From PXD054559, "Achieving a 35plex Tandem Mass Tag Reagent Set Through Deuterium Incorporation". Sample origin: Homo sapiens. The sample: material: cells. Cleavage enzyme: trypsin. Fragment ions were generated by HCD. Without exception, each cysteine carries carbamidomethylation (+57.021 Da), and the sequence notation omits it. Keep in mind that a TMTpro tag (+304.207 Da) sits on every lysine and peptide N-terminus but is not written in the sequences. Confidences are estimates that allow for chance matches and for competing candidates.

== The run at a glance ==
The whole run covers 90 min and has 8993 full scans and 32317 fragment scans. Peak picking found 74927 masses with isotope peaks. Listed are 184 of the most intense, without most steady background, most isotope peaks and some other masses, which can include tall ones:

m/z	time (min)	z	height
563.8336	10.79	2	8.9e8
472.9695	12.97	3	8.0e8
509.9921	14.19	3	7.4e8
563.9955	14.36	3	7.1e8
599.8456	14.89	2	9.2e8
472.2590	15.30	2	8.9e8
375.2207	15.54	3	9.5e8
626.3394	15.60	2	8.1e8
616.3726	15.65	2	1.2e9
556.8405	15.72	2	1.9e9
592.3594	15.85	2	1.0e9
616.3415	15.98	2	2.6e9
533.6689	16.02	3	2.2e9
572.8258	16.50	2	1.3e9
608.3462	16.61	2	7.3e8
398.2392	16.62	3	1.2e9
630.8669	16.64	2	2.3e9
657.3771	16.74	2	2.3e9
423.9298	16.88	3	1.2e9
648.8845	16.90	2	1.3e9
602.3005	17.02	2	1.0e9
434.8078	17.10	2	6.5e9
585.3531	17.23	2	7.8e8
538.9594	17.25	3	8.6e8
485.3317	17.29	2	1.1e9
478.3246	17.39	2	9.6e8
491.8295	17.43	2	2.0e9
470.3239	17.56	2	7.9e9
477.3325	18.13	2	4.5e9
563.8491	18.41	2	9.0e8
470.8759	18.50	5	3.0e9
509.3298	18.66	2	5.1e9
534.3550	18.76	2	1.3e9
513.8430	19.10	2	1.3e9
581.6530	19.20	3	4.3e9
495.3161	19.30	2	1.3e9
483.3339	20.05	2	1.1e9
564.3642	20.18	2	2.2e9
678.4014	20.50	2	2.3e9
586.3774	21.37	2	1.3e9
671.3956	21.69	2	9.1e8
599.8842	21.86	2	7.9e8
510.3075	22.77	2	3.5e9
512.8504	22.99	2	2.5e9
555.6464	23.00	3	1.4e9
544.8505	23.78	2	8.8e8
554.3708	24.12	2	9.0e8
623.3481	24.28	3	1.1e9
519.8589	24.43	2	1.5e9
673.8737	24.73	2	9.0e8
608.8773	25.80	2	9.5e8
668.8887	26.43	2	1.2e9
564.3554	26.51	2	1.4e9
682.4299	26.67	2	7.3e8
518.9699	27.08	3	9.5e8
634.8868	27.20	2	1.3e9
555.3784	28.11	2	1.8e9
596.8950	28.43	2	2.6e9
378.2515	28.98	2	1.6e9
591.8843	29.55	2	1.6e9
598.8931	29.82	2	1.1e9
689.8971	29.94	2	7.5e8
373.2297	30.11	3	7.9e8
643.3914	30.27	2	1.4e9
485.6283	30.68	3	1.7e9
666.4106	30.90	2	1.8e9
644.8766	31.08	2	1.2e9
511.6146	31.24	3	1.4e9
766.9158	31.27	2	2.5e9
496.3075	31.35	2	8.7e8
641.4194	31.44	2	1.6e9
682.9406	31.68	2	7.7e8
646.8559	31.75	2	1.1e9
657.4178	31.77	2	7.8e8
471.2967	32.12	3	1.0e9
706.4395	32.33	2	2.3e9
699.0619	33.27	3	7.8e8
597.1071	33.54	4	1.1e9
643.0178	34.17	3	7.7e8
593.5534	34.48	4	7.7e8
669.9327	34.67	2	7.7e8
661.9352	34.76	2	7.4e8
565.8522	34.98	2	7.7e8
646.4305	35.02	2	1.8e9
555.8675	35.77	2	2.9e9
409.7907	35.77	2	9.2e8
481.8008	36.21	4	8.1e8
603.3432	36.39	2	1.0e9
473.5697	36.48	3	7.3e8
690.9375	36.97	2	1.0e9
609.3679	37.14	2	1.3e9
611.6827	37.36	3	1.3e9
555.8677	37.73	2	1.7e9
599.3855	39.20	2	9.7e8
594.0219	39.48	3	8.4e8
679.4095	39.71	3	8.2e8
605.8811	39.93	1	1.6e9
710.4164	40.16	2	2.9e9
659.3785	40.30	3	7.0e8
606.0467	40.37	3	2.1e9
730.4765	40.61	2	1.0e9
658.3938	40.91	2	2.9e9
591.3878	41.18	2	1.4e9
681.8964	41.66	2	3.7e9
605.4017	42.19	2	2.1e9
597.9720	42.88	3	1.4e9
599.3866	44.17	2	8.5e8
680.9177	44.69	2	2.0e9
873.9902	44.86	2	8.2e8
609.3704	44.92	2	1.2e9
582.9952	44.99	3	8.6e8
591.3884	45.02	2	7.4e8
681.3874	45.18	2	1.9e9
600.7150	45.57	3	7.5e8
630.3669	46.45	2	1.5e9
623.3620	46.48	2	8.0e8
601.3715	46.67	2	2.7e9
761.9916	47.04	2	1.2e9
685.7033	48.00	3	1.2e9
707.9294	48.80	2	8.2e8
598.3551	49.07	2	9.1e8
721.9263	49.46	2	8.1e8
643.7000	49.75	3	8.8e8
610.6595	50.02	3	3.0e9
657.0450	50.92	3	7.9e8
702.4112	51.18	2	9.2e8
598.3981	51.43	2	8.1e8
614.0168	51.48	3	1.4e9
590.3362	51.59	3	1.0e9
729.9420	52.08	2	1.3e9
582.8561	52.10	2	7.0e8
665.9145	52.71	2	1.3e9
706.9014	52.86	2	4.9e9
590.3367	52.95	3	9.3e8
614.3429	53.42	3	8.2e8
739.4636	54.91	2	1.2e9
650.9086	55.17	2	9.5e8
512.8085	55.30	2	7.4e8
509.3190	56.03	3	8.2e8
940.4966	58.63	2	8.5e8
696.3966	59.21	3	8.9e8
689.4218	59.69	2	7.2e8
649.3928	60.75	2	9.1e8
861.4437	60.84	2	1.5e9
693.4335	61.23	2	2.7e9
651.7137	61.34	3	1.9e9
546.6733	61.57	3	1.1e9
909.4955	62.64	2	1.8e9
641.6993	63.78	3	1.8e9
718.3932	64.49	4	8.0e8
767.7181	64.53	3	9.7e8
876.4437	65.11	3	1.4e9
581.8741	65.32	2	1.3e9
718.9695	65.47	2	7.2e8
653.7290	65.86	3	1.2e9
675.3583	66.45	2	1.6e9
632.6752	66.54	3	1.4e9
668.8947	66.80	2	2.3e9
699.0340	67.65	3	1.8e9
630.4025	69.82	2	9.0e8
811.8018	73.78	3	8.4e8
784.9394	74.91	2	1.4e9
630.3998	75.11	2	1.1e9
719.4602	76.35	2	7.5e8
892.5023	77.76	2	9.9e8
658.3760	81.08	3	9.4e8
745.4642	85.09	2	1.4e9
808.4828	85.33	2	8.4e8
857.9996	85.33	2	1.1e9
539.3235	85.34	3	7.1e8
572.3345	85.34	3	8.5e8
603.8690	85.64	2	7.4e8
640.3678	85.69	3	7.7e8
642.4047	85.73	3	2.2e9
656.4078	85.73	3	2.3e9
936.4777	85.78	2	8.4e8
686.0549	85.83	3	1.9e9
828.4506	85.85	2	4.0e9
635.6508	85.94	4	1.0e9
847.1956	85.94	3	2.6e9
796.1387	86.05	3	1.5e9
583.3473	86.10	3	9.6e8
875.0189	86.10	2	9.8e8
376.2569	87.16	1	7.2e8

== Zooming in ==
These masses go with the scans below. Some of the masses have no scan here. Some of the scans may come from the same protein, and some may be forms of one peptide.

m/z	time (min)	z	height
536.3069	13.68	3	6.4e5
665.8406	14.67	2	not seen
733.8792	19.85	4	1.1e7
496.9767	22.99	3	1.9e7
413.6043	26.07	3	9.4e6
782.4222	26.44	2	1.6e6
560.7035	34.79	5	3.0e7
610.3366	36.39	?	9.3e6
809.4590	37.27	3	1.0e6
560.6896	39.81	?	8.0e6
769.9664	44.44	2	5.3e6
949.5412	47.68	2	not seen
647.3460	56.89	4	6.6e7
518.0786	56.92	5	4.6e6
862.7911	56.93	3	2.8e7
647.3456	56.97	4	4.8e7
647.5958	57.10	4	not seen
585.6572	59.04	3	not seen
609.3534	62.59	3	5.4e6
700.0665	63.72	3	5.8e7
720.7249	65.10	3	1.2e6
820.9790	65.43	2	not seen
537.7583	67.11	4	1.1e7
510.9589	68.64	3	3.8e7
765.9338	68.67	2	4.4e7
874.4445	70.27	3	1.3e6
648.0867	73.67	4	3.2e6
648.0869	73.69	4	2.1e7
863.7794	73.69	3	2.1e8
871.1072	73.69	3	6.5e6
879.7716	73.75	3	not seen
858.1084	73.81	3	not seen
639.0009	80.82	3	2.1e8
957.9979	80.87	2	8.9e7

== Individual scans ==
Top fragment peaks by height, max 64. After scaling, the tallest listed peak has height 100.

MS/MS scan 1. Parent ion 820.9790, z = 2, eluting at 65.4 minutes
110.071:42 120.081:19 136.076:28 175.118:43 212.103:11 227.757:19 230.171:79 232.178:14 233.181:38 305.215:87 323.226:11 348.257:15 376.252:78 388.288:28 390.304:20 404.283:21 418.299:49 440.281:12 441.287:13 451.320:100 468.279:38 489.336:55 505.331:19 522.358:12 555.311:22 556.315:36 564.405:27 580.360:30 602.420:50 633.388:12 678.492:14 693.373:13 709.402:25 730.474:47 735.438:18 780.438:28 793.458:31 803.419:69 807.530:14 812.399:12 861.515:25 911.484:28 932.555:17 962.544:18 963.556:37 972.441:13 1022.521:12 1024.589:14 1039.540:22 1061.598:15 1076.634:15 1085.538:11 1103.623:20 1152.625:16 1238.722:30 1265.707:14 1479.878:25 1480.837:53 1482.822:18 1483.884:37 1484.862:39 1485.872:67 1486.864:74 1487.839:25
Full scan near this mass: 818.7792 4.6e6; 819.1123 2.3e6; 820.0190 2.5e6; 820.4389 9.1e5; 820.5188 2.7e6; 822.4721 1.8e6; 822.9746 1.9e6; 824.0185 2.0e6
What each peak is:
451.320 → y1 +K
580.360 → y2 +E
709.402 → y3 +E
780.438 → y4 +A
911.484 → y5 +M
1039.540 → y6 +Q
1152.625 → y7 +L
1265.707 → y8 +L
376.252 → b1 +A
489.336 → b2 +L
602.420 → b3 +L
730.474 → b4 +Q
861.515 → b5 +M
932.555 → b6 +A
1061.598 → b7 +E
1022.521 → y6-NH3
348.257 → a1
305.215 → whole tag
Leading candidate: ALLQMAEEK [confident, 99%]
From: Gamma-taxilin (TXLNG, Q9NUQ3)

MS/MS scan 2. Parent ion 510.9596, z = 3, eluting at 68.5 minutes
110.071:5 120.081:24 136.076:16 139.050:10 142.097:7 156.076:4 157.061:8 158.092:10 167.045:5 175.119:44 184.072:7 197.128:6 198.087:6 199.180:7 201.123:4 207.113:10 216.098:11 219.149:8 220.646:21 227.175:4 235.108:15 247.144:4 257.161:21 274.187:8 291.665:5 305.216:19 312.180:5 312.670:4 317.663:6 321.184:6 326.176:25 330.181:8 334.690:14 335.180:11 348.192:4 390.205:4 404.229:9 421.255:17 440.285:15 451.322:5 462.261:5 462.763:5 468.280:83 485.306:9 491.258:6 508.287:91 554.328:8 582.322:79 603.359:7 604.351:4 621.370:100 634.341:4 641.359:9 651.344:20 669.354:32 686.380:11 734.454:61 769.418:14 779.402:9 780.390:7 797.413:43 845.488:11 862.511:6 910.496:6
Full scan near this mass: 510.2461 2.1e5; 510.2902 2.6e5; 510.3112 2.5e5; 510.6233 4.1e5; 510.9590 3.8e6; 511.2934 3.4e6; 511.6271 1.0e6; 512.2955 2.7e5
What each peak is:
175.119 → y1 +R
274.187 → y2 +V
421.255 → y3 +F
508.287 → y4 +S
621.370 → y5 +L
734.454 → y6 +L
862.511 → y7 +Q
468.280 → b1 +Y
582.322 → b2 +N
669.354 → b3 +S
797.413 → b4 +Q
910.496 → b5 +L
158.092 → y1-NH3
257.161 → y2-NH3
404.229 → y3-NH3
491.258 → y4-NH3
603.359 → y5-H2O
604.351 → y5-NH3
845.488 → y7-NH3
651.344 → b3-H2O
779.402 → b4-H2O
780.390 → b4-NH3
440.285 → a1
554.328 → a2
641.359 → a3
769.418 → a4
198.087 → int(SQ-H2O)
199.180 → int(LL-CO)
201.123 → int(LS)
207.113 → int(SF-CO)
216.098 → int(SQ)
219.149 → int(FV-CO)
227.175 → int(LL)
235.108 → int(SF)
247.144 → int(FV)
330.181 → int(LSF-H2O)
348.192 → int(LSF)
120.081 → imm F
136.076 → imm Y
305.216 → whole tag
Leading candidate: YNSQLLSFVR [confident, 99%]
From: Transferrin receptor protein 1 (TFRC, P02786)

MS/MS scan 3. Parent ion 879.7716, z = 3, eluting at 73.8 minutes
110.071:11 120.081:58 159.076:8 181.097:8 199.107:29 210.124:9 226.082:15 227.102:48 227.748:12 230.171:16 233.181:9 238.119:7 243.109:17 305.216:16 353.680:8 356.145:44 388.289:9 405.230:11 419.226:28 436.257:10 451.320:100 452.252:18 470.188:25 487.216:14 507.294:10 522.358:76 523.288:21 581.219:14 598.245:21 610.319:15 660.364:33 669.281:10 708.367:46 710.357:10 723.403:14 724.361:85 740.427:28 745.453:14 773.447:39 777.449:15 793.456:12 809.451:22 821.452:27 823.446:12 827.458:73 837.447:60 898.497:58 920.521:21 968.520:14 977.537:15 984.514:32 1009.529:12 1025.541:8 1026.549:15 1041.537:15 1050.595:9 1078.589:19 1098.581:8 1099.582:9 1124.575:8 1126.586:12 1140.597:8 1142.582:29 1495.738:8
What each peak is:
451.320 → y1 +K
522.358 → y2 +A
740.427 → y3 +W(+31.99)
827.458 → y4 +S
898.497 → y5 +A
1026.549 → y6 +Q
1140.597 → y7 +N
1495.738 → y10 +PEE
452.252 → b1 +M(+15.99)
523.288 → b2 +A
610.319 → b3 +S
724.361 → b4 +N
837.447 → b5 +I
984.514 → b6 +F
1041.537 → b7 +G
1142.582 → b8 +T
723.403 → y3-NH3
809.451 → y4-H2O
405.230 → y4-H2O^2
1009.529 → y6-NH3
660.364 → b4-CH4SO
773.447 → b5-CH4SO
920.521 → b6-CH4SO
977.537 → b7-CH4SO
1078.589 → b8-CH4SO
1124.575 → b8-H2O
159.076 → int(AS)
181.097 → int(TP-H2O)
199.107 → int(TP)
227.102 → int(PE)
243.109 → int(NQ)
356.145 → int(PEE)
419.226 → int(IFGT)
470.188 → int(PEEN)
598.245 → int(PEENQ)
669.281 → int(PEENQA)
120.081 → imm F
305.216 → whole tag
Leading candidate: M(+15.99)ASNIFGTPEENQASW(+31.99)AK [fairly confident, 90%]
From: Jupiter microtubule associated homolog 1 (JPT1, Q9UK76)

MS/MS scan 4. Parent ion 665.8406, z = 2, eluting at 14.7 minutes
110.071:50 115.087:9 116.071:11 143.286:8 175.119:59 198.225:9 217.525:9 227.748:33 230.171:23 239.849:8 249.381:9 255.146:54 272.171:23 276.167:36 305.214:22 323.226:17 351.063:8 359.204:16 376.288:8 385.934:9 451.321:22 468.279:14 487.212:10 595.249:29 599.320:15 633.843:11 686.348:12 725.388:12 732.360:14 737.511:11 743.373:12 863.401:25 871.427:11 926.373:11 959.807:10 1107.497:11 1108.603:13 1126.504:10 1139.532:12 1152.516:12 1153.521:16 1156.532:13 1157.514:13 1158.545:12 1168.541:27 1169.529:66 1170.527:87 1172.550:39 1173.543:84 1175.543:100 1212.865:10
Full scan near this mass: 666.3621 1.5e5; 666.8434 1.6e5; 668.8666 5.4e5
What each peak is:
175.119 → y1 +R
272.171 → y2 +P
359.204 → y3 +S
732.360 → y7
863.401 → y8 +M
468.279 → b1 +Y
599.320 → b2 +M
686.348 → b3 +S
743.373 → b4 +G
871.427 → b5 +Q
255.146 → y2-NH3
1139.532 → b8-NH3
305.214 → whole tag
Leading candidate: YMSGQTSPR [confident, 99%]
From: Rab5 GDP/GTP exchange factor (RABGEF1, Q9UJ41)

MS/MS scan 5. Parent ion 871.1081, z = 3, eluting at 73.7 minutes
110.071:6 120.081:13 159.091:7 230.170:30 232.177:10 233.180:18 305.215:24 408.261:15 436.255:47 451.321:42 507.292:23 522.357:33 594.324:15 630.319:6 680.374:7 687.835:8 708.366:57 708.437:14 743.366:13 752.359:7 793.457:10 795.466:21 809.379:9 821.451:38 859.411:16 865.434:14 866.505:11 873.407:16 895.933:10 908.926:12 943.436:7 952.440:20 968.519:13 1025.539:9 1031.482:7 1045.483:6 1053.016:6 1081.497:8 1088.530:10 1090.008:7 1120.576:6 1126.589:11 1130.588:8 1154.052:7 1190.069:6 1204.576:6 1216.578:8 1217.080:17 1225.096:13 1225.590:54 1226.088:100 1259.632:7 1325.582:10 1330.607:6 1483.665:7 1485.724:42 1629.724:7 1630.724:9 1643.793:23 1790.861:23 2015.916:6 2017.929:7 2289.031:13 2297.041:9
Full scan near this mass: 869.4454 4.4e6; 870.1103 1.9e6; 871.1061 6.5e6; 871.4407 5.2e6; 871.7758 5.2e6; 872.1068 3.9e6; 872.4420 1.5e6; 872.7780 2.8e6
What each peak is:
451.321 → y1 +K
522.357 → y2 +A
708.437 → y3 +W
795.466 → y4 +S
866.505 → y5 +A
1259.632 → y8 +E(+21.98)NQ
630.319 → y8^2
1485.724 → y10 +PE
743.366 → y10^2
1643.793 → y12 +GT
1790.861 → y13 +F
895.933 → y13^2
1053.016 → y16^2 +SNI
1088.530 → y17^2 +A
436.255 → b1 +M
507.292 → b2 +A
594.324 → b3 +S
708.366 → b4 +N
821.451 → b5 +I
968.519 → b6 +F
1025.539 → b7 +G
1126.589 → b8 +T
408.261 → a1
680.374 → a4
793.457 → a5
865.434 → parent-NH3^3
120.081 → imm F
159.091 → imm W
305.215 → whole tag
Leading candidate: MASNIFGTPEENQASWAK + a sodium ion in place of a proton (+21.982 Da) (site open) [fairly confident, 90%]
From: Jupiter microtubule associated homolog 1 (JPT1, Q9UK76)

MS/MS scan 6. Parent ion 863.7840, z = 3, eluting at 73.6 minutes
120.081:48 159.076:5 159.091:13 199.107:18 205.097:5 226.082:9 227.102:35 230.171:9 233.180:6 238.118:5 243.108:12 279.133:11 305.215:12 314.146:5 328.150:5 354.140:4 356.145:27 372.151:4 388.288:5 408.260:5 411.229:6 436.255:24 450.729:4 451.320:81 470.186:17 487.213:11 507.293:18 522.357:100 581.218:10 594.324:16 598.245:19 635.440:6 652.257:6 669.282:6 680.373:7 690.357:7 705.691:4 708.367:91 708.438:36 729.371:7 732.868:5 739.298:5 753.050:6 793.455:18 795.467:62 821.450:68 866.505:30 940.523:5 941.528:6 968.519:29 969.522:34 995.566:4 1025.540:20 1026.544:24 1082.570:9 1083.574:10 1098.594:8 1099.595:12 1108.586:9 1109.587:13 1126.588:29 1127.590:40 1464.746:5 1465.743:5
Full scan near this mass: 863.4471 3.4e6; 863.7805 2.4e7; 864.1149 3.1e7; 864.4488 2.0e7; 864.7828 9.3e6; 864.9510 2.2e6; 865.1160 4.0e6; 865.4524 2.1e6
Relative to scan 5, this peptide measures about 21.97 Da lighter. Recurring here: that scan's b6, b7, b8, y1, y2, y3, y4 and y5.
What each peak is:
451.320 → y1 +K
522.357 → y2 +A
708.438 → y3 +W
795.467 → y4 +S
866.505 → y5 +A
436.255 → b1 +M
507.293 → b2 +A
594.324 → b3 +S
708.367 → b4 +N
821.450 → b5 +I
968.519 → b6 +F
1025.540 → b7 +G
1126.588 → b8 +T
690.357 → b4-H2O
408.260 → a1
680.373 → a4
793.455 → a5
940.523 → a6
1098.594 → a8
159.076 → int(AS)
199.107 → int(TP)
205.097 → int(FG)
227.102 → int(PE)
243.108 → int(NQ)
314.146 → int(NQA)
328.150 → int(TPE)
354.140 → int(ENQ-H2O)
356.145 → int(PEE)
372.151 → int(ENQ)
470.186 → int(PEEN)
598.245 → int(PEENQ)
669.282 → int(PEENQA)
120.081 → imm F
159.091 → imm W
305.215 → whole tag
941.528 → a6 isotope
969.522 → b6 isotope
1026.544 → b7 isotope
1127.590 → b8 isotope
Leading candidate: MASNIFGTPEENQASWAK [confident, 99%]
From: Jupiter microtubule associated homolog 1 (JPT1, Q9UK76)

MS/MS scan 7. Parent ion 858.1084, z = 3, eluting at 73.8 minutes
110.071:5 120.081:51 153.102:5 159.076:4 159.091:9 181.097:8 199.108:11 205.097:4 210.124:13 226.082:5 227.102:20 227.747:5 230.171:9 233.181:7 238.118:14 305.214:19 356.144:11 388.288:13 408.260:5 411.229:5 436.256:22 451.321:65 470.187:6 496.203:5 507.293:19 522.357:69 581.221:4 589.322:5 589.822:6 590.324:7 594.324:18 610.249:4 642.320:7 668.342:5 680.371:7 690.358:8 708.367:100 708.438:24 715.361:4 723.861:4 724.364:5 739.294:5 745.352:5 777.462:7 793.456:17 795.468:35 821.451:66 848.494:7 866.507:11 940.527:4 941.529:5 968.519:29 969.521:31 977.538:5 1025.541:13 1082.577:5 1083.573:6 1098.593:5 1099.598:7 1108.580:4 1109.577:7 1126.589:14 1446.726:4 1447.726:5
What each peak is:
451.321 → y1 +K
522.357 → y2 +A
708.438 → y3 +W
795.468 → y4 +S
866.507 → y5 +A
1446.726 → y10
723.861 → y10^2
436.256 → b1 +M
507.293 → b2 +A
594.324 → b3 +S
708.367 → b4 +N
821.451 → b5 +I
968.519 → b6 +F
1025.541 → b7 +G
1126.589 → b8 +T
777.462 → y4-H2O
848.494 → y5-H2O
977.538 → y6-NH3
690.358 → b4-H2O
1108.580 → b8-H2O
408.260 → a1
680.371 → a4
793.456 → a5
940.527 → a6
1098.593 → a8
159.076 → int(AS)
181.097 → int(TP-H2O)
199.108 → int(TP)
205.097 → int(FG)
226.082 → int(N(-17.03)Q)
227.102 → int(PE)
356.144 → int(PEE)
581.221 → int(PEEN(-17.03)Q)
120.081 → imm F
159.091 → imm W
305.214 → whole tag
724.364 → y10^2 isotope
941.529 → a6 isotope
969.521 → b6 isotope
1447.726 → y10 isotope
Leading candidate: MASNIFGTPEEN(-17.03)QASWAK [tentative, 45%] / MASNIFGTPEENQ(-17.03)ASWAK [doubtful, 25%]
From: Jupiter microtubule associated homolog 1 (JPT1, Q9UK76), if the peptide is right

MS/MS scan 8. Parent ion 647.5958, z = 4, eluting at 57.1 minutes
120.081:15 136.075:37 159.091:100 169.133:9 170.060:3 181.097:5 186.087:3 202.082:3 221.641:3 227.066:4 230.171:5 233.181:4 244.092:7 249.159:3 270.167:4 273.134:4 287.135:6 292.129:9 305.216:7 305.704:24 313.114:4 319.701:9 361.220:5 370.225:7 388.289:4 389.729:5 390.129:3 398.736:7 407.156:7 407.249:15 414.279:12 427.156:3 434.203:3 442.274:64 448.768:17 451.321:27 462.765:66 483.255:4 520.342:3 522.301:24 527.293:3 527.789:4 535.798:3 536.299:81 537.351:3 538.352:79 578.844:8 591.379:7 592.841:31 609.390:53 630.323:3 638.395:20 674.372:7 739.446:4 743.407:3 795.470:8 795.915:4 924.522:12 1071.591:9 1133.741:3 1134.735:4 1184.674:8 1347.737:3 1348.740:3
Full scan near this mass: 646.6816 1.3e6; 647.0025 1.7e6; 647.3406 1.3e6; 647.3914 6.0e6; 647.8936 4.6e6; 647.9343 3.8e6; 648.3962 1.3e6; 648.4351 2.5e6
What each peak is:
451.321 → y1 +K
538.352 → y2 +S
609.390 → y3 +A
795.470 → y4 +W
442.274 → b1 +H
221.641 → b1^2
270.167 → b2^2 +P
638.395 → b3 +V
319.701 → b3^2
739.446 → b4 +T
370.225 → b4^2
398.736 → b5^2 +G
924.522 → b6 +Q
462.765 → b6^2
1071.591 → b7 +F
536.299 → b7^2
1184.674 → b8 +L
592.841 → b8^2
1347.737 → b9 +Y
674.372 → b9^2
795.915 → b11^2 +QD
520.342 → y2-H2O
591.379 → y3-H2O
361.220 → b4-H2O^2
389.729 → b5-H2O^2
527.293 → b7-H2O^2
527.789 → b7-NH3^2
414.279 → a1
186.087 → int(GQ)
202.082 → int(SN)
244.092 → int(QD)
287.135 → int(TGQ)
292.129 → int(YQ)
407.156 → int(YQD)
434.203 → int(TGQF)
483.255 → int(PVTGQ)
630.323 → int(PVTGQF)
120.081 → imm F
136.075 → imm Y
159.091 → imm W
305.216 → whole tag
1348.740 → b9 isotope
Leading candidate: HPVTGQFLYQDSNWASK isolated at M+1 [confident, 98%]
From: Transferrin receptor protein 1 (TFRC, P02786)

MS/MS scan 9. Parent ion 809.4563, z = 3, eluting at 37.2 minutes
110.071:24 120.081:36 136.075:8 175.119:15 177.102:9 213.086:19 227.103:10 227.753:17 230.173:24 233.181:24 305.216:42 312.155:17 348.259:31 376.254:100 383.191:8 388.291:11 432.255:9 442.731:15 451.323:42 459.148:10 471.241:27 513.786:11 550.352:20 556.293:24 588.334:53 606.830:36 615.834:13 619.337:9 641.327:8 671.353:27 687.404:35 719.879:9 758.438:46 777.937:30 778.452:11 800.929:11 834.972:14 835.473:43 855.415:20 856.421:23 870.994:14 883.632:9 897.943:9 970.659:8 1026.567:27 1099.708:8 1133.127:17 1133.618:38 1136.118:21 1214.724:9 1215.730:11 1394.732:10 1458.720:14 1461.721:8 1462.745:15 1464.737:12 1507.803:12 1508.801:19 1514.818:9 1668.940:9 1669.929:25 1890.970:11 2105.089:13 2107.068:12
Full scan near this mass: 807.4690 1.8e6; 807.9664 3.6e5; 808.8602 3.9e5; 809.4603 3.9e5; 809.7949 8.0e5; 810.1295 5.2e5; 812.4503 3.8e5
What each peak is:
451.323 → y1 +K
883.632 → y2 +K
970.659 → y3 +S
1099.708 → y4 +E
550.352 → y4^2
1214.724 → y5 +D
1668.940 → y9
834.972 → y9^2
376.254 → b1 +A
588.334 → b3 +PD
687.404 → b4 +V
758.438 → b5 +A
777.937 → y8-NH3^2
348.259 → a1
312.155 → int(PDV)
305.216 → whole tag
1215.730 → y5 isotope
Leading candidate: APDVAPEEVDESKK [confident, 99%]
From: Neurabin-2 (PPP1R9B, Q96SB3)

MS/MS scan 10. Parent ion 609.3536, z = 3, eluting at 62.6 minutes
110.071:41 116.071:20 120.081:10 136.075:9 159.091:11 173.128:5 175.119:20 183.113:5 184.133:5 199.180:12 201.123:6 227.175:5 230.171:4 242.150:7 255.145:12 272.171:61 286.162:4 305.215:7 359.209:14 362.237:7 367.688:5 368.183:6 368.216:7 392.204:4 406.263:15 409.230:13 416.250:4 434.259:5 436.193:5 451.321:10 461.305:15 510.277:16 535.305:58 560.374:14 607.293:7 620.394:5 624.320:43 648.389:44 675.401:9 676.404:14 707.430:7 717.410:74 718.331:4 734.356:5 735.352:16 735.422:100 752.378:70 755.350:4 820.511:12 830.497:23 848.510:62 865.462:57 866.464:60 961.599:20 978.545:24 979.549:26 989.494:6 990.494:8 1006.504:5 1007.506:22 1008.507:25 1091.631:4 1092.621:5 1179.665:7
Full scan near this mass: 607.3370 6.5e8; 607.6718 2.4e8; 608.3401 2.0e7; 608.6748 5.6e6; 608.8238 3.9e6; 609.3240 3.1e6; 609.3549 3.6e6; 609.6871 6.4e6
What each peak is:
175.119 → y1 +R
272.171 → y2 +P
409.230 → y3 +H
510.277 → y4 +T
624.320 → y5 +N
752.378 → y6 +Q
865.462 → y7 +L
978.545 → y8 +L
1091.631 → y9 +L
406.263 → b1 +T
535.305 → b2 +E
648.389 → b3 +L
735.422 → b4 +S
848.510 → b5 +L
961.599 → b6 +L
255.145 → y2-NH3
392.204 → y3-NH3
607.293 → y5-NH3
735.352 → y6-NH3
367.688 → y6-H2O^2
368.183 → y6-NH3^2
717.410 → b4-H2O
830.497 → b5-H2O
620.394 → a3
707.430 → a4
820.511 → a5
173.128 → int(LS-CO)
183.113 → int(LS-H2O)
199.180 → int(LL-CO)
201.123 → int(LS)
227.175 → int(LL)
242.150 → int(LQ)
110.071 → imm H
305.215 → whole tag
866.464 → y7 isotope
979.549 → y8 isotope
Leading candidate: TELSLLLQNTHPR [confident, 99%]
From: E3 ubiquitin-protein ligase RNF31 (RNF31, Q96EP0)

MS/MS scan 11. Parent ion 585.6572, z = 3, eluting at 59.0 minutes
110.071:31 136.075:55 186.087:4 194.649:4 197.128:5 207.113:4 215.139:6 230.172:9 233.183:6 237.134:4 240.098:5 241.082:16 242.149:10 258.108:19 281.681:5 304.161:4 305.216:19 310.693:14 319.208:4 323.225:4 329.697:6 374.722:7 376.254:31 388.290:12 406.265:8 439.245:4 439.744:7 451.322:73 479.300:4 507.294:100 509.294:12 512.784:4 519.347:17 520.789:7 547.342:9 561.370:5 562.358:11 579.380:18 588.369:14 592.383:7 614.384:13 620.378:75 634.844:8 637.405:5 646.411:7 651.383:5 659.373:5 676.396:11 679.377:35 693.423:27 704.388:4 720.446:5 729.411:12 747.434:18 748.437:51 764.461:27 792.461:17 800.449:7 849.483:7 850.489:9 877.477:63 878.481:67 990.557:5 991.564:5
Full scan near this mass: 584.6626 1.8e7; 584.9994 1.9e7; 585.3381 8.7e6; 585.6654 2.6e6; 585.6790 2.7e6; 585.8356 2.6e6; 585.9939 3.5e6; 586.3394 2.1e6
What each peak is:
451.322 → y1 +K
614.384 → y2 +Y
729.411 → y3 +D
800.449 → y4 +A
406.265 → b1 +T
519.347 → b2 +L
679.377 → b3 +C
792.461 → b4 +I
651.383 → a3
764.461 → a4
136.075 → imm Y
305.216 → whole tag
Leading candidate: TLCIYADYK [confident, 99%]
From: Anaphase-promoting complex subunit 10 (ANAPC10, Q9UM13)

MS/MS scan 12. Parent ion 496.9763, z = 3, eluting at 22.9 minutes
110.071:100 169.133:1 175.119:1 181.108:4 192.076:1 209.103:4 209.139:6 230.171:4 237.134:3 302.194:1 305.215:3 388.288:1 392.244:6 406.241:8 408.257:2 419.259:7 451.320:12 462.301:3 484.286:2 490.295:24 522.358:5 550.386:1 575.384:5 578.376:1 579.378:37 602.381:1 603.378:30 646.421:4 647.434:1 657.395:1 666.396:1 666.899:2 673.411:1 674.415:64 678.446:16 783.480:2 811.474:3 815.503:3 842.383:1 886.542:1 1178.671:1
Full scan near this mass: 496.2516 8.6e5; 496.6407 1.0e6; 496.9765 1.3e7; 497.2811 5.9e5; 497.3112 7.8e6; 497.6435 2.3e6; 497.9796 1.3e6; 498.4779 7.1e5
What each peak is:
451.320 → y1 +K
522.358 → y2 +A
579.378 → y3 +G
678.446 → y4 +V
815.503 → y5 +H
408.257 → y5^2
886.542 → y6 +A
419.259 → b1 +N
490.295 → b2 +A
603.378 → b3 +L
674.415 → b4 +A
811.474 → b5 +H
406.241 → b5^2
484.286 → b7^2 +VG
657.395 → b4-NH3
462.301 → a2
575.384 → a3
646.421 → a4
783.480 → a5
181.108 → int(AH-CO)
209.103 → int(AH)
209.139 → int(HV-CO)
237.134 → int(HV)
110.071 → imm H
305.215 → whole tag
Leading candidate: NALAHVGAK [confident, 99%]
From: Protein LRATD2 (LRATD2, Q96KN1)

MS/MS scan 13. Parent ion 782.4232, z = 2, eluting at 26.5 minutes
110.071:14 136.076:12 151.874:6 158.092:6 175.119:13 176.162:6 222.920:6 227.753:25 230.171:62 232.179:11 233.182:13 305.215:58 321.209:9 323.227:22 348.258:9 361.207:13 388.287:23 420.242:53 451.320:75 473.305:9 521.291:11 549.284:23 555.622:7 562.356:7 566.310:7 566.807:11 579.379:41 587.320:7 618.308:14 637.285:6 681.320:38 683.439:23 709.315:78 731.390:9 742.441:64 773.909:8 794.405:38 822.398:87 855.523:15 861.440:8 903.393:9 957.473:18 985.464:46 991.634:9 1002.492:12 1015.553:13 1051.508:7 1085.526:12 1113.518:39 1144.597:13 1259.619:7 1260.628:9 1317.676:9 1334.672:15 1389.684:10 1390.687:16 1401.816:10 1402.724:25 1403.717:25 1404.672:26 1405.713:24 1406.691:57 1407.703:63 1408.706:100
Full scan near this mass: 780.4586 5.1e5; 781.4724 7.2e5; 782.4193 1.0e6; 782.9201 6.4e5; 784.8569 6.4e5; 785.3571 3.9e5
What each peak is:
451.320 → y1 +K
579.379 → y2 +Q
742.441 → y3 +Y
855.523 → y4 +I
1015.553 → y5 +C
1144.597 → y6 +E
420.242 → b1 +D
549.284 → b2 +E
709.315 → b3 +C
822.398 → b4 +I
985.464 → b5 +Y
1113.518 → b6 +Q
562.356 → y2-NH3
521.291 → a2
681.320 → a3
794.405 → a4
957.473 → a5
1085.526 → a6
773.909 → parent-NH3^2
136.076 → imm Y
305.215 → whole tag
Leading candidate: DECIYQK [confident, 99%]
From: Protein LRATD2 (LRATD2, Q96KN1)

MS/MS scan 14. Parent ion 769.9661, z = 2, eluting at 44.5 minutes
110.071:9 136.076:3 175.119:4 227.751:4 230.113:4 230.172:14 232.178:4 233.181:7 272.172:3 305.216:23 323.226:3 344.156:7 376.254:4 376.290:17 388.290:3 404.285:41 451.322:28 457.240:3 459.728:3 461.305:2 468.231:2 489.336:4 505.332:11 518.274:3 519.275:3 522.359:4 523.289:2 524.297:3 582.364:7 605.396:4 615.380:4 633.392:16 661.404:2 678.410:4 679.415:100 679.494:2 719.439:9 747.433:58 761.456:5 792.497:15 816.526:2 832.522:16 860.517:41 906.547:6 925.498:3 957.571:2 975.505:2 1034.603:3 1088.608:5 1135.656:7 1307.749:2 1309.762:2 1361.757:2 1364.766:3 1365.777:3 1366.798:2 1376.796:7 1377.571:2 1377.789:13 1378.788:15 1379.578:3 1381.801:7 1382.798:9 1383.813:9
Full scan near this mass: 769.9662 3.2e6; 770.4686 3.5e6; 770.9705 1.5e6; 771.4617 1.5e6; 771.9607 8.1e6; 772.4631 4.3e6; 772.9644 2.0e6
What each peak is:
451.322 → y1 +K
582.364 → y2 +M
679.415 → y3 +P
792.497 → y4 +L
906.547 → y5 +N
1034.603 → y6 +Q
1135.656 → y7 +T
404.285 → b1 +V
505.332 → b2 +T
633.392 → b3 +Q
747.433 → b4 +N
860.517 → b5 +L
957.571 → b6 +P
1088.608 → b7 +M
661.404 → y3-H2O
615.380 → b3-H2O
376.290 → a1
605.396 → a3
719.439 → a4
832.522 → a5
761.456 → parent-NH3^2
230.113 → int(TQ)
344.156 → int(TQN)
457.240 → int(TQNL)
305.216 → whole tag
Leading candidate: VTQNLPMK [confident, 99%]
From: Heterogeneous nuclear ribonucleoprotein U-like protein 2 (HNRNPUL2, Q1KMD3)

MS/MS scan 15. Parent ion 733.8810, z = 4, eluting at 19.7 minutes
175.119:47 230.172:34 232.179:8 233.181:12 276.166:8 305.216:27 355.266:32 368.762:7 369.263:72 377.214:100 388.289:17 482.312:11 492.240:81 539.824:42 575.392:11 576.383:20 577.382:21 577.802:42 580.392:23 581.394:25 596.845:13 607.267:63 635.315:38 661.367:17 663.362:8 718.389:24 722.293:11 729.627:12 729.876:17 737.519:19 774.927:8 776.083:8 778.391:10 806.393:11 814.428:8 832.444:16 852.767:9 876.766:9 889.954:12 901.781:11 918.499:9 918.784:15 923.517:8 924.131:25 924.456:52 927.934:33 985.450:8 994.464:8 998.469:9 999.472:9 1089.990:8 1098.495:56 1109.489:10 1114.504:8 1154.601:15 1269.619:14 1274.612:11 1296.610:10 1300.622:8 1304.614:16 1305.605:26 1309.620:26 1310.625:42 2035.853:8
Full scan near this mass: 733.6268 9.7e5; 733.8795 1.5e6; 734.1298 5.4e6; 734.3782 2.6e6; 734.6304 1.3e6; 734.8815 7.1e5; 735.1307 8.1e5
What each peak is:
175.119 → y1 +R
276.166 → y2 +T
377.214 → y3 +T
492.240 → y4 +D
607.267 → y5 +D
722.293 → y6 +D
1154.601 → y7 +K
577.802 → y7^2
1269.619 → y8 +D
635.315 → y8^2
806.393 → y11^2 +NLD
927.934 → y13^2 +NE
985.450 → y14^2 +D
1098.495 → y16^2 +PE
737.519 → b1 +K
369.263 → b1^2
482.312 → b3^2 +PE
539.824 → b4^2 +D
596.845 → b5^2 +N
661.367 → b6^2 +E
718.389 → b7^2 +N
774.927 → b8^2 +L
832.444 → b9^2 +D
889.954 → b10^2 +D
776.083 → b12^3 +KD
814.428 → b13^3 +D
852.767 → b14^3 +D
1089.990 → y16-NH3^2
729.627 → parent-NH3^4
663.362 → int(DDK)
778.391 → int(DDKD)
305.216 → whole tag
729.876 → parent-NH3^4 isotope
Leading candidate: KPEDNENLDDKDDDTTR [confident, 99%]
From: AT-rich interactive domain-containing protein 4B (ARID4B, Q4LE39)

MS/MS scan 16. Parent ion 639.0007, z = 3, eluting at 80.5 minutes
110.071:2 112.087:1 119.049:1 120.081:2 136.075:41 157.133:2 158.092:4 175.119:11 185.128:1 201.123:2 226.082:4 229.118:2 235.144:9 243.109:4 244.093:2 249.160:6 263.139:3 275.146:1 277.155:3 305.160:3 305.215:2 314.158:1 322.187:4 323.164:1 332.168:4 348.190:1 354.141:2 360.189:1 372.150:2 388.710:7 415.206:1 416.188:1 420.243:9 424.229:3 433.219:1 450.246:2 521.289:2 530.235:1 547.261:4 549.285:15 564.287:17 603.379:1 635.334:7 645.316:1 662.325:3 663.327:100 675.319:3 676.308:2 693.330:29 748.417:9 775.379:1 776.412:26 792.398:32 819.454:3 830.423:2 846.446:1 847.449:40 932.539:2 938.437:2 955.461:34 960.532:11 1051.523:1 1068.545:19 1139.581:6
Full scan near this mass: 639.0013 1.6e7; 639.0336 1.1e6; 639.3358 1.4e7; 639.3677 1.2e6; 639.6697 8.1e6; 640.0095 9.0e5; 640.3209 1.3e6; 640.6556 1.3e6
What each peak is:
175.119 → y1 +R
322.187 → y2 +F
450.246 → y3 +Q
564.287 → y4 +N
693.330 → y5 +E
792.398 → y6 +V
955.461 → y7 +Y
1068.545 → y8 +L
1139.581 → y9 +A
420.243 → b1 +D
549.285 → b2 +E
663.327 → b3 +N
776.412 → b4 +L
847.449 → b5 +A
960.532 → b6 +L
158.092 → y1-NH3
305.160 → y2-NH3
433.219 → y3-NH3
547.261 → y4-NH3
675.319 → y5-H2O
676.308 → y5-NH3
775.379 → y6-NH3
938.437 → y7-NH3
1051.523 → y8-NH3
645.316 → b3-H2O
830.423 → b5-NH3
521.289 → a2
635.334 → a3
748.417 → a4
819.454 → a5
932.539 → a6
157.133 → int(LA-CO)
185.128 → int(LA)
201.123 → int(VE-CO)
226.082 → int(EN-H2O)
229.118 → int(VE)
235.144 → int(YV-CO)
243.109 → int(NQ)
244.093 → int(EN)
249.160 → int(LY-CO)
263.139 → int(YV)
277.155 → int(LY)
348.190 → int(ALY)
354.141 → int(ENQ-H2O)
372.150 → int(ENQ)
112.087 → imm R-NH3
120.081 → imm F
136.075 → imm Y
305.215 → whole tag
Leading candidate: DENLALYVENQFR [confident, 99%]
From: Transferrin receptor protein 1 (TFRC, P02786)

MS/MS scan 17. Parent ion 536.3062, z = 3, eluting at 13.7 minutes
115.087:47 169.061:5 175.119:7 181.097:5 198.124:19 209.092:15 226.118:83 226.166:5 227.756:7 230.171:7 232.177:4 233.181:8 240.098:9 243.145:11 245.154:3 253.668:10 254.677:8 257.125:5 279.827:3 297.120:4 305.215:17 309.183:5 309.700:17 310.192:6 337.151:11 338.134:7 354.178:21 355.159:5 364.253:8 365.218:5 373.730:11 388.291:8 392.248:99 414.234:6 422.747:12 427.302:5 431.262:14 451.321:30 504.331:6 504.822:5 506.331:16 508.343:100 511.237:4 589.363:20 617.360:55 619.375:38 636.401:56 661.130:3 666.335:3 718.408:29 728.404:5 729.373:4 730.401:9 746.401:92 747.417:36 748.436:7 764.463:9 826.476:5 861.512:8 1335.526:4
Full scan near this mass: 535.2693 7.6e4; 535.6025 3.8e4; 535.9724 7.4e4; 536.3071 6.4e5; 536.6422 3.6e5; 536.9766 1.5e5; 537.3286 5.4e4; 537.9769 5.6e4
What each peak is:
451.321 → y1 +K
226.166 → y1^2
508.343 → y2 +G
254.677 → y2^2
636.401 → y3 +Q
764.463 → y4 +Q
861.512 → y5 +P
431.262 → y5^2
392.248 → b1 +S
617.360 → b3 +PQ
746.401 → b4 +E
619.375 → y3-NH3
310.192 → y3-NH3^2
422.747 → y5-NH3^2
729.373 → b4-NH3
364.253 → a1
589.363 → a3
718.408 → a4
198.124 → int(PQ-CO)
226.118 → int(PQ)
257.125 → int(QQ)
354.178 → int(PQQ)
305.215 → whole tag
Leading candidate: SPQEPQQGK [confident, 99%]
From: Lck-interacting transmembrane adapter 1 (LIME1, Q9H400)

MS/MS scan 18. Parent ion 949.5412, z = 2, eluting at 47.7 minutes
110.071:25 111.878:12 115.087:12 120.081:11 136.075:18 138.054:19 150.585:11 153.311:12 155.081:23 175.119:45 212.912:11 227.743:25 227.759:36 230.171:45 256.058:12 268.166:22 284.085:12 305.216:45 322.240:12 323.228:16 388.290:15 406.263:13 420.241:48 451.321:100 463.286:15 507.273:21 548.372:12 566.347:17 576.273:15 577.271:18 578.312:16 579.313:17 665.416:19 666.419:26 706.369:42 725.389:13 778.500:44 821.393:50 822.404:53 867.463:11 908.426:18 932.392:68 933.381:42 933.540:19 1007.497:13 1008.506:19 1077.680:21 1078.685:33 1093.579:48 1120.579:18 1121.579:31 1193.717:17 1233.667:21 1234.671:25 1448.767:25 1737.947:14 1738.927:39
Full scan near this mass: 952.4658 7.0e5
What each peak is:
451.321 → y1 +K
566.347 → y2 +D
665.416 → y3 +V
778.500 → y4 +I
1077.680 → y7 +SVI
420.241 → b1 +D
507.273 → b2 +S
578.312 → b3 +A
706.369 → b4 +Q
821.393 → b5 +N(+0.98)
908.426 → b6 +S
1007.497 → b7 +V
1120.579 → b8 +I
1233.667 → b9 +I
305.216 → whole tag
1234.671 → b9 isotope
Leading candidate: DSAQN(+0.98)SVIIVDK [confident, 99%]
From: Transferrin receptor protein 1 (TFRC, P02786)

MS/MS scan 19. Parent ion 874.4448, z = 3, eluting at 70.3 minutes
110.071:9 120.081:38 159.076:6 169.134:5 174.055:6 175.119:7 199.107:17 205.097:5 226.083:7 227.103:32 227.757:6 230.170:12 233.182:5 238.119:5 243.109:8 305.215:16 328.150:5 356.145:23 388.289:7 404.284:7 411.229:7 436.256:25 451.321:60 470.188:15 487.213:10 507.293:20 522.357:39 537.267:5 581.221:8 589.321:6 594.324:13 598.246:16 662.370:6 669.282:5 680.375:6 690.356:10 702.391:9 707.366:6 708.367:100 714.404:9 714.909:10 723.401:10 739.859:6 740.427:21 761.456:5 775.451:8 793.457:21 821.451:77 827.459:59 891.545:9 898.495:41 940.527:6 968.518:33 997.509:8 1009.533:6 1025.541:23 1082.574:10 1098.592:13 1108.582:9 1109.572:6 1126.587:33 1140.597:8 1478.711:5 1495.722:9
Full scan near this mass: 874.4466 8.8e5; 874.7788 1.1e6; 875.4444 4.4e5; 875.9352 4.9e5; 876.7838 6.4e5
Compared with scan 3, the neutral mass is about 15.98 Da lighter. Shared peaks include that scan's y1, y2, y3, y4, y5, y7 and y10. Shifted by that mass: scan 3's b4 to 708.367, b5 to 821.451, b6 to 968.518, b7 to 1025.541, b8 to 1126.587.
What each peak is:
451.321 → y1 +K
522.357 → y2 +A
740.427 → y3 +W(+31.99)
827.459 → y4 +S
898.495 → y5 +A
1140.597 → y7 +NQ
1495.722 → y10 +PEE
436.256 → b1 +M
507.293 → b2 +A
594.324 → b3 +S
708.367 → b4 +N
821.451 → b5 +I
968.518 → b6 +F
1025.541 → b7 +G
1126.587 → b8 +T
723.401 → y3-NH3
1009.533 → y6-NH3
1478.711 → y10-NH3
739.859 → y10-NH3^2
690.356 → b4-H2O
1108.582 → b8-H2O
1109.572 → b8-NH3
680.375 → a4
793.457 → a5
940.527 → a6
1098.592 → a8
159.076 → int(AS)
199.107 → int(TP)
205.097 → int(FG)
227.103 → int(PE)
243.109 → int(NQ)
328.150 → int(TPE)
356.145 → int(PEE)
470.188 → int(PEEN)
598.246 → int(PEENQ)
669.282 → int(PEENQA)
120.081 → imm F
305.215 → whole tag
Leading candidate: MASNIFGTPEENQASW(+31.99)AK [fairly confident, 90%]
From: Jupiter microtubule associated homolog 1 (JPT1, Q9UK76)

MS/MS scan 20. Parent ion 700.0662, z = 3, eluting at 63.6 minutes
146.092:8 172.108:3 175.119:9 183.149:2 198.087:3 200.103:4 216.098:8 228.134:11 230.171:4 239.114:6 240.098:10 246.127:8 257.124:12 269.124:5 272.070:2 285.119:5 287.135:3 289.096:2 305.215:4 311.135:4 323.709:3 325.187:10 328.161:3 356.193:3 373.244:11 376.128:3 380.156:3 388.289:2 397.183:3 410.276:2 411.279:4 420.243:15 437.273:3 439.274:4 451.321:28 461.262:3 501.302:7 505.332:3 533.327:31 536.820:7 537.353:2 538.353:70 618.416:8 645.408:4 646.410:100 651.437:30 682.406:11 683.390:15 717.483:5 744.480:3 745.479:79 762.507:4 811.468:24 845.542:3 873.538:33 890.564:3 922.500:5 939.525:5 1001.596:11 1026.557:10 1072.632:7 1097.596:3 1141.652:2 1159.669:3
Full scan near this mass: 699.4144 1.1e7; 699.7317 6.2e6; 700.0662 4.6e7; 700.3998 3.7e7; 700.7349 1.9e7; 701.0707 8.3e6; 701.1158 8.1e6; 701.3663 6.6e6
What each peak is:
451.321 → y1 +K
538.353 → y2 +S
651.437 → y3 +L
811.468 → y4 +C
939.525 → y5 +Q
1026.557 → y6 +S
1097.596 → y7 +A
420.243 → b1 +D
533.327 → b2 +L
646.410 → b3 +L
745.479 → b4 +V
873.538 → b5 +Q
1001.596 → b6 +Q
1072.632 → b7 +A
1159.669 → b8 +S
922.500 → y5-NH3
461.262 → y5-H2O^2
1141.652 → b8-H2O
505.332 → a2
618.416 → a3
717.483 → a4
845.542 → a5
172.108 → int(QA-CO)
198.087 → int(SQ-H2O)
200.103 → int(QA)
216.098 → int(SQ)
228.134 → int(VQ)
257.124 → int(QQ)
269.124 → int(QAS-H2O)
287.135 → int(QAS)
289.096 → int(QC)
328.161 → int(QQA)
356.193 → int(VQQ)
376.128 → int(SQC)
305.215 → whole tag
Leading candidate: DLLVQQASQCLSK [confident, 99%]
From: Heterogeneous nuclear ribonucleoprotein U-like protein 2 (HNRNPUL2, Q1KMD3)

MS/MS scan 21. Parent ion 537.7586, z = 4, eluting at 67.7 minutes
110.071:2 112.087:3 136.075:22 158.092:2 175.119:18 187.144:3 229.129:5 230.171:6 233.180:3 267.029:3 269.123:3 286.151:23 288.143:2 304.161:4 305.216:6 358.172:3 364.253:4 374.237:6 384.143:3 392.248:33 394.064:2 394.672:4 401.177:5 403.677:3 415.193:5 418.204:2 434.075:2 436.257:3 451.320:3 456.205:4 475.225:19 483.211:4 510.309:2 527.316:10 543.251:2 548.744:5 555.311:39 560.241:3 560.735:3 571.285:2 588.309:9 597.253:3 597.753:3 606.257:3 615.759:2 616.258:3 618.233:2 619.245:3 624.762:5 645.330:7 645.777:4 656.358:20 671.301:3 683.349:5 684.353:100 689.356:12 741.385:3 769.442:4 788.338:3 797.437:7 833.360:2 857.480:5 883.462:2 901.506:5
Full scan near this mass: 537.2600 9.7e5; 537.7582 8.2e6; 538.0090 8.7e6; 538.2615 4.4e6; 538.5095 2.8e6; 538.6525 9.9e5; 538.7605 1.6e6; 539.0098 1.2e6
What each peak is: -
Leading candidate: no reliable match

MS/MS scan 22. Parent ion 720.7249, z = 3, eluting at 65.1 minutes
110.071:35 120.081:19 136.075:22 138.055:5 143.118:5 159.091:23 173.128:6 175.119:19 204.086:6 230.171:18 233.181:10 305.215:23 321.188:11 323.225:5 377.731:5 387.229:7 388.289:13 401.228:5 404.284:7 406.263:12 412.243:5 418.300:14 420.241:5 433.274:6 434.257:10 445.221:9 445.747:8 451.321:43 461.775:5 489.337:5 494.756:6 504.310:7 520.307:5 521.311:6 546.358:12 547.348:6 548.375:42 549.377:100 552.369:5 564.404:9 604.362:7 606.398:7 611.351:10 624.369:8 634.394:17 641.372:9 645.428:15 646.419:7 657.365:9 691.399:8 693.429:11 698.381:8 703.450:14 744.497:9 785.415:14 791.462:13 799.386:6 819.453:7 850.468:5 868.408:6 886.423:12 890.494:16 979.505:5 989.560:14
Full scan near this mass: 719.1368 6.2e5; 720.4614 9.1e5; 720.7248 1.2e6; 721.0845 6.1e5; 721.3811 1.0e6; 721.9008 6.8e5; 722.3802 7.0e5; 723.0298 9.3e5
What each peak is:
451.321 → y1 +K
611.351 → y2 +C
698.381 → y3 +S
785.415 → y4 +S
434.257 → b1 +E
604.362 → b3 +IG
691.399 → b4 +S
819.453 → b5 +Q
890.494 → b6 +A
989.560 → b7 +V
406.263 → a1
791.462 → a5
159.091 → imm W
305.215 → whole tag
Leading candidate: EIGSQAVWSLSSCK [confident, 99%]
From: Anaphase-promoting complex subunit 10 (ANAPC10, Q9UM13)

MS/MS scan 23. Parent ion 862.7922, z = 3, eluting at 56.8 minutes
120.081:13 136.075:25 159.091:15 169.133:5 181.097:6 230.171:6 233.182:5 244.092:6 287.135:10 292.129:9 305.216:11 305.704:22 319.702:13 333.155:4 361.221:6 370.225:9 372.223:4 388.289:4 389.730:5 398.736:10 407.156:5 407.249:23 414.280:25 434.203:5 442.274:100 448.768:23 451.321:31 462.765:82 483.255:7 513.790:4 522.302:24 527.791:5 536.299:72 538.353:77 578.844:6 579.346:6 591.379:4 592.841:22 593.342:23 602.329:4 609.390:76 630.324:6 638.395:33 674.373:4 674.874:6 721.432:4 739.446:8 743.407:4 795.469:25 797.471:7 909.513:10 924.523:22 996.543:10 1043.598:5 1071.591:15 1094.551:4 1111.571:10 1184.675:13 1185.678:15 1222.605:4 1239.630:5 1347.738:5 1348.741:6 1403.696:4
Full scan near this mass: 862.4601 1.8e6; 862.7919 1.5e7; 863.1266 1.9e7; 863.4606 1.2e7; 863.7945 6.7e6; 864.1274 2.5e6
What each peak is:
451.321 → y1 +K
538.353 → y2 +S
609.390 → y3 +A
795.469 → y4 +W
909.513 → y5 +N
996.543 → y6 +S
1111.571 → y7 +D
1239.630 → y8 +Q
442.274 → b1 +H
638.395 → b3 +PV
319.702 → b3^2
739.446 → b4 +T
370.225 → b4^2
398.736 → b5^2 +G
924.523 → b6 +Q
462.765 → b6^2
1071.591 → b7 +F
536.299 → b7^2
1184.675 → b8 +L
592.841 → b8^2
1347.738 → b9 +Y
674.373 → b9^2
591.379 → y3-H2O
1094.551 → y7-NH3
1222.605 → y8-NH3
721.432 → b4-H2O
361.221 → b4-H2O^2
389.730 → b5-H2O^2
527.791 → b7-NH3^2
414.280 → a1
1043.598 → a7
244.092 → int(QD)
287.135 → int(TGQ)
292.129 → int(YQ)
333.155 → int(GQF)
407.156 → int(YQD)
434.203 → int(TGQF)
483.255 → int(PVTGQ)
630.324 → int(PVTGQF)
120.081 → imm F
136.075 → imm Y
159.091 → imm W
305.216 → whole tag
593.342 → b8^2 isotope
674.874 → b9^2 isotope
1185.678 → b8 isotope
1348.741 → b9 isotope
Leading candidate: HPVTGQFLYQDSNWASK [confident, 99%]
From: Transferrin receptor protein 1 (TFRC, P02786)

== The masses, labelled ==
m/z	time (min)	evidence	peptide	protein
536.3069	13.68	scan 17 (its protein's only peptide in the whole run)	SPQEPQQGK	LIME1 (rests on one peptide)
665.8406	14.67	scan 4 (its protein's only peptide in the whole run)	YMSGQTSPR	RABGEF1 (rests on one peptide)
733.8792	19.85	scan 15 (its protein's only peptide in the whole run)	KPEDNENLDDKDDDTTR	ARID4B (rests on one peptide)
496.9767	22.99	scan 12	NALAHVGAK	LRATD2
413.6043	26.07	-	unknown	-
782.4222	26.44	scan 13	DECIYQK	LRATD2
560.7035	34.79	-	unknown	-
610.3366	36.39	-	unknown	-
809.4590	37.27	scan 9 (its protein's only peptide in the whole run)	APDVAPEEVDESKK	PPP1R9B (rests on one peptide)
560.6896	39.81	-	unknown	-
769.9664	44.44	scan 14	VTQNLPMK	HNRNPUL2
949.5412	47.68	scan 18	DSAQN(+0.98)SVIIVDK	TFRC
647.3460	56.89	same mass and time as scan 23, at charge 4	HPVTGQFLYQDSNWASK	TFRC
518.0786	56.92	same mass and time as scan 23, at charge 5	HPVTGQFLYQDSNWASK	TFRC
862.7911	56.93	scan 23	HPVTGQFLYQDSNWASK	TFRC
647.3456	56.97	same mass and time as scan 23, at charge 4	HPVTGQFLYQDSNWASK	TFRC
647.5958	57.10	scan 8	HPVTGQFLYQDSNWASK isolated at M+1	TFRC
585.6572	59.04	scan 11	TLCIYADYK	ANAPC10
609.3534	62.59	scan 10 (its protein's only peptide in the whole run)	TELSLLLQNTHPR	RNF31 (rests on one peptide)
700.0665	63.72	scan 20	DLLVQQASQCLSK	HNRNPUL2
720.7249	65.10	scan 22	EIGSQAVWSLSSCK	ANAPC10
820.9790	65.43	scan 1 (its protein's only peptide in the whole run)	ALLQMAEEK	TXLNG (rests on one peptide)
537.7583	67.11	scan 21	unknown	-
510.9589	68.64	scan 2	YNSQLLSFVR	TFRC
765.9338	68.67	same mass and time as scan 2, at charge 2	YNSQLLSFVR	TFRC
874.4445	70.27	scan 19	MASNIFGTPEENQASW(+31.99)AK	JPT1
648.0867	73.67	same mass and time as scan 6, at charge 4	MASNIFGTPEENQASWAK	JPT1
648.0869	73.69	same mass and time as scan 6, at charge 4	MASNIFGTPEENQASWAK	JPT1
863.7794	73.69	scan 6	MASNIFGTPEENQASWAK	JPT1
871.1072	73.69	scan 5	MASNIFGTPEENQASWAK with a sodium ion in place of a proton (+21.982 Da); the site is not settled	JPT1
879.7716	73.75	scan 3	M(+15.99)ASNIFGTPEENQASW(+31.99)AK	JPT1
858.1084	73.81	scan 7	MASNIFGTPEEN(-17.03)QASWAK (only a guess)	JPT1, if the peptide is right
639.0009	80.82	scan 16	DENLALYVENQFR	TFRC
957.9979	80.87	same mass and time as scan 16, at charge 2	DENLALYVENQFR	TFRC

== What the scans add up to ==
- Scans 2, 8, 16, 18 and 23: 4 peptides of Transferrin receptor protein 1 (TFRC, P02786). These scans cover residues 162-174, 194-205, 515-531 and 614-623 of its 760 residues.
- Scans 11 and 22: 2 peptides of Anaphase-promoting complex subunit 10 (ANAPC10, Q9UM13). These scans cover residues 24-37 and 76-84 of its 185 residues.
- Scans 12 and 13: 2 peptides of Protein LRATD2 (LRATD2, Q96KN1). These scans cover residues 89-95 and 184-192 of its 310 residues.
- Scans 14 and 20: 2 peptides of Heterogeneous nuclear ribonucleoprotein U-like protein 2 (HNRNPUL2, Q1KMD3). These scans cover residues 298-305 and 509-521 of its 747 residues.